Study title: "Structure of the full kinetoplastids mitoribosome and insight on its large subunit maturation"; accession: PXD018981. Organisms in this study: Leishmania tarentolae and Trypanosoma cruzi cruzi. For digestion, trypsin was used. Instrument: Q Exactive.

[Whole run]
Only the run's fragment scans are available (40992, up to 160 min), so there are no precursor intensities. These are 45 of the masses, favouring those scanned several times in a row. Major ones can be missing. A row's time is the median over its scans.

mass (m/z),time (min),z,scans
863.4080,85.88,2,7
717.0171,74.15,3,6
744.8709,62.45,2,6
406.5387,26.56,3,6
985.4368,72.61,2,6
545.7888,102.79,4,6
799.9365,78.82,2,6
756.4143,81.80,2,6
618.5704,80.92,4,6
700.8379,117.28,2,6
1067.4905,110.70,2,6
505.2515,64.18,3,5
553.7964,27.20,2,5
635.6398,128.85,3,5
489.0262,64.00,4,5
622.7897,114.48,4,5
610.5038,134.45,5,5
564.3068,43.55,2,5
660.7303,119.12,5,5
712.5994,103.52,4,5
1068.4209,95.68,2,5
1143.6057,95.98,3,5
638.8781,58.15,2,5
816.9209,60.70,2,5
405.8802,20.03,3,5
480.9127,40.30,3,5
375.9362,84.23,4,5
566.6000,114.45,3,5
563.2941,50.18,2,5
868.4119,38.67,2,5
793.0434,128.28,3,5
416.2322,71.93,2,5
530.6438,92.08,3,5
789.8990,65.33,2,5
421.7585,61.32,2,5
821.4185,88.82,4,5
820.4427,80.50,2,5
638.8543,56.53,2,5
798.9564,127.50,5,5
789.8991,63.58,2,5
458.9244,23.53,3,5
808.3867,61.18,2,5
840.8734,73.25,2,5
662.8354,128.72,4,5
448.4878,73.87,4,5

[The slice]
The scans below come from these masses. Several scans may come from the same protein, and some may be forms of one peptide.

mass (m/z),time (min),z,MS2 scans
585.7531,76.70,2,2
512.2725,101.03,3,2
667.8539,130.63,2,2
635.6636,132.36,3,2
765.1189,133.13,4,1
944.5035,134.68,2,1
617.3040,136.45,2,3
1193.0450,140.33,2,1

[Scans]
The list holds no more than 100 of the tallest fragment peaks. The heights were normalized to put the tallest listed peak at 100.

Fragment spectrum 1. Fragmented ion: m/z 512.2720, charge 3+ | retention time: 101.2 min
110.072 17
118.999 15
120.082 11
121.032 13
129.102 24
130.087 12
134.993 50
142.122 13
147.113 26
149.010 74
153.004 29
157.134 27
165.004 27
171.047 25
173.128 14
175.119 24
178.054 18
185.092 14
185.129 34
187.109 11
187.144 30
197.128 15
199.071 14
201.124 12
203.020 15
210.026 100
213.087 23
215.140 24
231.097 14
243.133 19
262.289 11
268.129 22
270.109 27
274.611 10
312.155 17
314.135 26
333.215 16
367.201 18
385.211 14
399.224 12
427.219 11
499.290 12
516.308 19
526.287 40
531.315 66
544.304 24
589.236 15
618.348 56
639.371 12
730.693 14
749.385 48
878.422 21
Likeliest peptide: LTETVLEMSPTSVK
Confidence in the match: very high
Lower-ranked matches: -
From: Uncharacterized protein (LtaPh_3032500, A0A640KPI4)
Ion assignments: 129.102 is y1-H2O, 130.087 is y1-NH3, 147.113 is y1, 187.144 is a2, 197.128 is b2-H2O, 215.140 is b2, 333.215 is y3, 385.211 is PTSV internal, 427.219 is b4-H2O, 516.308 is a5, 526.287 is b5-H2O, 531.315 is y5, 544.304 is b5, 618.348 is y6, 639.371 is b6-H2O, 749.385 is y7, 878.422 is y8

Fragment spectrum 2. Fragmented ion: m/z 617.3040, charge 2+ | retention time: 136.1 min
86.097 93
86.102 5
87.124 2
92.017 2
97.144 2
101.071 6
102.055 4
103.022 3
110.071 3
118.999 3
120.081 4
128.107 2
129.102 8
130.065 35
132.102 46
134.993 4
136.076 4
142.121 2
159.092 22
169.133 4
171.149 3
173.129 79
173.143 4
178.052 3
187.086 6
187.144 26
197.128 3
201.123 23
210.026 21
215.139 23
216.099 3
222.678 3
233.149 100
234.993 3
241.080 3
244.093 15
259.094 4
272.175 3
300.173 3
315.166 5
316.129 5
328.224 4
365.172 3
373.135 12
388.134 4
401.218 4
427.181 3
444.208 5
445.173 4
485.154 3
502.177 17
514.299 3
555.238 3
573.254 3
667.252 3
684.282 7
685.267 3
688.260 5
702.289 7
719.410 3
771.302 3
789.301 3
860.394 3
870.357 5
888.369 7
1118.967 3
Likeliest peptide: TVNEEEWLTL
Confidence in the match: very high
Lower-ranked matches: -
From: Uncharacterized protein (LtaPh_3032500, A0A640KPI4)
Ion assignments: 86.097 is Imm-L/I, 102.055 is Imm-E, 132.102 is y1, 159.092 is Imm-W, 173.129 is a2, 201.123 is b2, 215.139 is y2-H2O, 216.099 is NE-CO internal, 233.149 is y2, 241.080 is EE-H2O internal, 244.093 is NE internal, 259.094 is EE internal, 315.166 is b3, 316.129 is EW internal, 328.224 is y3-H2O, 373.135 is NEE internal, 388.134 is EEE internal, 401.218 is WLT internal, 427.181 is b4-NH3, 444.208 is b4, 445.173 is EEW internal, 502.177 is NEEE internal, 514.299 is y4-H2O, 555.238 is b5-H2O, 573.254 is b5, 684.282 is b6-H2O, 685.267 is b6-NH3, 702.289 is b6, 870.357 is b7-H2O, 888.369 is b7

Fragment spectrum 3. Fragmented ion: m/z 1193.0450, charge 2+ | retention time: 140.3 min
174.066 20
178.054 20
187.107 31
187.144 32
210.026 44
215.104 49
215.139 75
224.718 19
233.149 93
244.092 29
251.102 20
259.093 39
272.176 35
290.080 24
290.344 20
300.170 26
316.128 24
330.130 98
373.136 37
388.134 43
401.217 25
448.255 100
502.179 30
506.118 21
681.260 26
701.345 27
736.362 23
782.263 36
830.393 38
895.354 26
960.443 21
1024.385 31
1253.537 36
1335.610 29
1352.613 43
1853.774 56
Relative to scan 2, this peptide measures about 1151.48 Da heavier. Shared peaks include scan 2's y2. Shifted by that mass: that scan's b2 to 1352.613 (b11 here), b6 to 1853.774 (b15 here).
Likeliest peptide: DVDYC(+57.02)ELEKTVNEEEWLTL
Confidence in the match: very high
Lower-ranked matches: -
From: Uncharacterized protein (LtaPh_3032500, A0A640KPI4)
Ion assignments: 187.107 is a2, 215.104 is b2, 215.139 is y2-H2O, 233.149 is y2, 244.092 is NE internal, 259.093 is EE internal, 272.176 is WL-CO internal, 290.080 is C(+57.02)E internal, 300.170 is WL internal, 316.128 is EW internal, 330.130 is b3, 373.136 is NEE internal, 388.134 is EEE internal, 401.217 is WLT internal, 502.179 is NEEE internal, 782.263 is b6, 895.354 is b7, 1024.385 is b8, 1253.537 is b10, 1352.613 is b11, 1853.774 is b15

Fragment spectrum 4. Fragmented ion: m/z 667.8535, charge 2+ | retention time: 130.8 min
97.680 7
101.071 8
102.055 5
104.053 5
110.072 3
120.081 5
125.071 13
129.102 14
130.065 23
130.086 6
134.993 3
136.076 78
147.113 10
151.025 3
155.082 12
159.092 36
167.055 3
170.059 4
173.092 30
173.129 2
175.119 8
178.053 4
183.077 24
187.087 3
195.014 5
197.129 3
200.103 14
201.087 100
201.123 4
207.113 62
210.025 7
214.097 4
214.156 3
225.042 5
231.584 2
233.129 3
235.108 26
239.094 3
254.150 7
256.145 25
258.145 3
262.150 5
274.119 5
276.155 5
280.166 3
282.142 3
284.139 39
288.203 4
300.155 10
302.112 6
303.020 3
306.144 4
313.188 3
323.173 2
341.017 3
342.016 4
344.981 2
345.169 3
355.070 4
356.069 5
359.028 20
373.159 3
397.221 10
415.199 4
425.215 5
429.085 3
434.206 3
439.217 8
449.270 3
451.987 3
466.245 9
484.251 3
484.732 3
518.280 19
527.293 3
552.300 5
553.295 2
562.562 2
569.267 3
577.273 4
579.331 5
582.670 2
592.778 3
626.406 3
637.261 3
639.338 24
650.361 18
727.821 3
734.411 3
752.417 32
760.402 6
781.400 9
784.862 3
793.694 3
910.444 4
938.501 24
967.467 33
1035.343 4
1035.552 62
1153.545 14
Likeliest peptide: EAVPWISLYEK
Confidence in the match: very high
Lower-ranked matches: -
From: Uncharacterized protein (LtaPh_3032500, A0A640KPI4)
Ion assignments: 102.055 is a1, 129.102 is y1-H2O, 130.086 is y1-NH3, 136.076 is Imm-Y, 147.113 is y1, 159.092 is Imm-W, 173.092 is a2, 173.129 is IS-CO internal, 183.077 is b2-H2O, 197.129 is VP internal, 201.087 is b2, 201.123 is IS internal, 256.145 is PW-CO internal, 258.145 is y2-H2O, 276.155 is y2, 282.142 is b3-H2O, 284.139 is PW internal, 300.155 is b3, 397.221 is PWI internal, 439.217 is y3, 518.280 is y8^2+, 552.300 is y4, 639.338 is y5, 734.411 is y6-H2O, 752.417 is y6, 760.402 is PWISLY internal, 938.501 is y7, 1035.552 is y8

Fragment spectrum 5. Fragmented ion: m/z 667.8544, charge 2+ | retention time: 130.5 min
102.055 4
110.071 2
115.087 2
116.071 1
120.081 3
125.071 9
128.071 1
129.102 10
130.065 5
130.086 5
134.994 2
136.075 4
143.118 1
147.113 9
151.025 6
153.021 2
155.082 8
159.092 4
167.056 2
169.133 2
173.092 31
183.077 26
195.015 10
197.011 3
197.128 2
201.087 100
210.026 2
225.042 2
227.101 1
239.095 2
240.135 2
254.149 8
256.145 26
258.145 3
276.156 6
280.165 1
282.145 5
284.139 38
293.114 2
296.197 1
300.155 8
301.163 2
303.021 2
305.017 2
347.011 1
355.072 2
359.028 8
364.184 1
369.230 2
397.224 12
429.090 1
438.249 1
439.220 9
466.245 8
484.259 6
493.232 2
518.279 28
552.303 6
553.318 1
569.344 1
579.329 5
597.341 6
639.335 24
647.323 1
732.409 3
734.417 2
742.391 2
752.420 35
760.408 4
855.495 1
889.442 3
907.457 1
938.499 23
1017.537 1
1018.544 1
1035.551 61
Same precursor as scan 4 and at about the same time. The peaks in common include scan 4's y2, y3, y4, y5, y6, y7, y8 and y8^2+.
Likeliest peptide: EAVPWISLYEK
Confidence in the match: very high
Lower-ranked matches: -
From: Uncharacterized protein (LtaPh_3032500, A0A640KPI4)
Ion assignments: 102.055 is a1, 129.102 is y1-H2O, 130.086 is y1-NH3, 136.075 is Imm-Y, 147.113 is y1, 159.092 is Imm-W, 169.133 is VP-CO internal, 173.092 is a2, 183.077 is b2-H2O, 197.128 is VP internal, 201.087 is b2, 256.145 is PW-CO internal, 258.145 is y2-H2O, 276.156 is y2, 282.145 is b3-H2O, 284.139 is PW internal, 293.114 is YE internal, 300.155 is b3, 364.184 is SLY internal, 397.224 is PWI internal, 439.220 is y3, 484.259 is PWIS internal, 493.232 is SLYE internal, 518.279 is y8^2+, 552.303 is y4, 597.341 is PWISL internal, 639.335 is y5, 752.420 is y6, 760.408 is PWISLY internal, 938.499 is y7, 1017.537 is y8-H2O, 1018.544 is y8-H2O M+1, 1035.551 is y8

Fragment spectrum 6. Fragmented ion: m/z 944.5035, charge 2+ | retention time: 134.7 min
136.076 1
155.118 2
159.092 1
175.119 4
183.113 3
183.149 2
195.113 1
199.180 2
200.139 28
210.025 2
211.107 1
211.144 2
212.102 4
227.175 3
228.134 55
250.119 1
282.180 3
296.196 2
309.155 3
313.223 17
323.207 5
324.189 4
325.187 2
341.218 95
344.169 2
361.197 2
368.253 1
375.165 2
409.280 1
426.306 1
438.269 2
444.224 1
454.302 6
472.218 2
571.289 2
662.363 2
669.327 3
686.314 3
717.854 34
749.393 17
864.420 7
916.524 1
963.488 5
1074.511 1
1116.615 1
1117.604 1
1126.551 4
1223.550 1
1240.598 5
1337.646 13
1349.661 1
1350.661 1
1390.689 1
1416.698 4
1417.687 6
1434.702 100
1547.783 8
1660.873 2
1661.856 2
Likeliest peptide: NLLLPPNYVDSSTLWR
Confidence in the match: very high
Lower-ranked matches: -
From: Uncharacterized protein (LtaPh_3032500, A0A640KPI4)
Ion assignments: 136.076 is Imm-Y, 159.092 is Imm-W, 175.119 is y1, 183.149 is LP-CO internal, 195.113 is PP internal, 199.180 is LL-CO internal, 200.139 is a2, 211.107 is b2-NH3, 211.144 is LP internal, 212.102 is PN internal, 227.175 is LL internal, 228.134 is b2, 309.155 is PPN internal, 313.223 is a3, 323.207 is b3-H2O, 324.189 is b3-NH3, 341.218 is b3, 344.169 is y2-NH3, 361.197 is y2, 375.165 is PNY internal, 426.306 is a4, 454.302 is b4, 472.218 is PPNY internal, 571.289 is PPNYV internal, 662.363 is y5, 669.327 is y11^2+, 686.314 is PPNYVD internal, 717.854 is y12^2+, 749.393 is y6, 864.420 is y7, 963.488 is y8, 1126.551 is y9, 1240.598 is y10, 1337.646 is y11, 1416.698 is y12-H2O, 1434.702 is y12, 1547.783 is y13, 1660.873 is y14

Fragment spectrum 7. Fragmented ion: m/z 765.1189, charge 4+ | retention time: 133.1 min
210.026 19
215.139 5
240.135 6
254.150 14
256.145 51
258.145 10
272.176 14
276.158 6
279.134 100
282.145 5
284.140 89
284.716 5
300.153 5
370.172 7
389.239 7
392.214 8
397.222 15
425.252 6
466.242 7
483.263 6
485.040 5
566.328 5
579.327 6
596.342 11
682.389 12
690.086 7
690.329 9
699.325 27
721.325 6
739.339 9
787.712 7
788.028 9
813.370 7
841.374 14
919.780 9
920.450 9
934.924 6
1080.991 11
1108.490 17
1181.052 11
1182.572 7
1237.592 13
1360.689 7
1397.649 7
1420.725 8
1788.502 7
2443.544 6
Likeliest peptide: EAVPWISLYEKDLDARDVDYC(+57.02)ELEK picked at isotope +1
Confidence in the match: high
Lower-ranked matches: -
From: Uncharacterized protein (LtaPh_3032500, A0A640KPI4)
Ion assignments: 258.145 is y2-H2O, 276.158 is y2, 282.145 is b3-H2O, 300.153 is b3, 389.239 is y3, 397.222 is PWI internal, 690.086 is y22^4+, 690.329 is y11-H2O^2+, 699.325 is y11^2+, 787.712 is y19^3+, 813.370 is y13^2+, 841.374 is y6, 919.780 is y22^3+, 934.924 is y15^2+, 1080.991 is y17^2+, 1181.052 is y19^2+, 1237.592 is y20^2+, 1397.649 is y11

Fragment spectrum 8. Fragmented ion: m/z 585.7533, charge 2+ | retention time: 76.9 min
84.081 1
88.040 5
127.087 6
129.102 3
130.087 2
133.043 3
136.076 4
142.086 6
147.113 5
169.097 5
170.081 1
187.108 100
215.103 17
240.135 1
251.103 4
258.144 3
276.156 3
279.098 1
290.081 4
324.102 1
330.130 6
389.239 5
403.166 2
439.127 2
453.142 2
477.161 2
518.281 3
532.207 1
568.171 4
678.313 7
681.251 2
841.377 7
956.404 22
Likeliest peptide: DVDYC(+57.02)ELEK
Confidence in the match: very high
Lower-ranked matches: -
From: Uncharacterized protein (LtaPh_3032500, A0A640KPI4)
Ion assignments: 84.081 is Imm-K-NH3, 88.040 is a1, 129.102 is y1-H2O, 130.087 is y1-NH3, 133.043 is Imm-C(cam), 136.076 is Imm-Y, 147.113 is y1, 187.108 is a2, 215.103 is b2, 251.103 is DY-CO internal, 258.144 is y2-H2O, 276.156 is y2, 279.098 is DY internal, 290.081 is C(+57.02)E internal, 324.102 is YC(+57.02) internal, 330.130 is b3, 389.239 is y3, 403.166 is C(+57.02)EL internal, 439.127 is DYC(+57.02) internal, 453.142 is YC(+57.02)E internal, 518.281 is y4, 532.207 is C(+57.02)ELE internal, 568.171 is DYC(+57.02)E internal, 678.313 is y5, 841.377 is y6, 956.404 is y7

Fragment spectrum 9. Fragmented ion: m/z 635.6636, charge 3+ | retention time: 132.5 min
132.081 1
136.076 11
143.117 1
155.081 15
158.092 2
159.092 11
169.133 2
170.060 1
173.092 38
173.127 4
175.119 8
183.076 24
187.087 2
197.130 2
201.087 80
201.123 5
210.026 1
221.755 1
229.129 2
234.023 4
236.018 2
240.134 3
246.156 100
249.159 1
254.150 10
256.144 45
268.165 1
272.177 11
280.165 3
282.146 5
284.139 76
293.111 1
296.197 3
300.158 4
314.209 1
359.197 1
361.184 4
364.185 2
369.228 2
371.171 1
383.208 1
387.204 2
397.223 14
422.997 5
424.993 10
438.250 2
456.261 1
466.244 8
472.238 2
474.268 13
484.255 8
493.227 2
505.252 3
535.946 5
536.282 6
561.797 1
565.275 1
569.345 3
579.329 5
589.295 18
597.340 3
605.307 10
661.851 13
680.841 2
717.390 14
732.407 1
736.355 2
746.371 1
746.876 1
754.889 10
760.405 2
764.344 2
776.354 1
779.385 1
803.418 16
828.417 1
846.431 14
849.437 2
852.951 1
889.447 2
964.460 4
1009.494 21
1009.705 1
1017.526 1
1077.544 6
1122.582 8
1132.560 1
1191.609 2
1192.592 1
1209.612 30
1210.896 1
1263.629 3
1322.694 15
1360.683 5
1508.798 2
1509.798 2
Relative to scan 5, the neutral mass is about 570.27 Da heavier. The peaks in common include scan 5's b2 and b3. Shifted by that mass: scan 5's y1 to 717.390 (y6 here), y2 to 846.431 (y7 here), y3 to 1009.494 (y8 here), y4 to 1122.582 (y9 here), y5 to 1209.612 (y10 here).
Likeliest peptide: EAVPWISLYEKDLDAR
Confidence in the match: very high
Lower-ranked matches: -
From: Uncharacterized protein (LtaPh_3032500, A0A640KPI4)
Ion assignments: 136.076 is Imm-Y, 158.092 is y1-NH3, 159.092 is Imm-W, 169.133 is VP-CO internal, 173.092 is a2, 173.127 is IS-CO internal, 175.119 is y1, 183.076 is b2-H2O, 197.130 is VP internal, 201.087 is b2, 201.123 is IS internal, 229.129 is y2-NH3, 246.156 is y2, 256.144 is PW-CO internal, 268.165 is AVP internal, 282.146 is b3-H2O, 284.139 is PW internal, 293.111 is YE internal, 296.197 is ISL-H2O internal, 300.158 is b3, 314.209 is ISL internal, 359.197 is y6^2+, 361.184 is y3, 364.185 is SLY internal, 383.208 is VPW internal, 387.204 is WIS internal, 397.223 is PWI internal, 456.261 is y4-H2O, 472.238 is KDLD internal, 474.268 is y4, 484.255 is PWIS internal, 493.227 is SLYE internal, 505.252 is y8^2+, 535.946 is y13^3+, 536.282 is y13^3+ M+1, 561.797 is y9^2+, 565.275 is b5-H2O, 589.295 is y5, 597.340 is PWISL internal, 605.307 is y10^2+, 661.851 is y11^2+, 717.390 is y6, 746.371 is y12-NH3^2+, 746.876 is y12-NH3^2+ M+1, 754.889 is y12^2+, 760.405 is PWISLY internal, 803.418 is y13^2+, 828.417 is y7-H2O, 846.431 is y7, 852.951 is y14^2+, 1009.494 is y8, 1122.582 is y9, 1191.609 is y10-H2O, 1192.592 is y10-NH3, 1209.612 is y10, 1322.694 is y11

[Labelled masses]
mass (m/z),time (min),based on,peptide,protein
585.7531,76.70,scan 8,DVDYC(+57.02)ELEK,Uncharacterized protein (A0A640KPI4)
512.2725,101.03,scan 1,LTETVLEMSPTSVK,Uncharacterized protein (A0A640KPI4)
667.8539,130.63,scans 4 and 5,EAVPWISLYEK,Uncharacterized protein (A0A640KPI4)
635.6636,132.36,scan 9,EAVPWISLYEKDLDAR,Uncharacterized protein (A0A640KPI4)
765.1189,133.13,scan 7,EAVPWISLYEKDLDARDVDYC(+57.02)ELEK picked at isotope +1,Uncharacterized protein (A0A640KPI4)
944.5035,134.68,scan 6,NLLLPPNYVDSSTLWR,Uncharacterized protein (A0A640KPI4)
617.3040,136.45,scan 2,TVNEEEWLTL,Uncharacterized protein (A0A640KPI4)
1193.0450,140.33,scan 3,DVDYC(+57.02)ELEKTVNEEEWLTL,Uncharacterized protein (A0A640KPI4)

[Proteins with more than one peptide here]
- Scans 1, 2, 3, 4, 5, 6, 7, 8 and 9: 8 peptides of Uncharacterized protein (LtaPh_3032500, A0A640KPI4). These scans cover residues 469-533 of its 533 residues.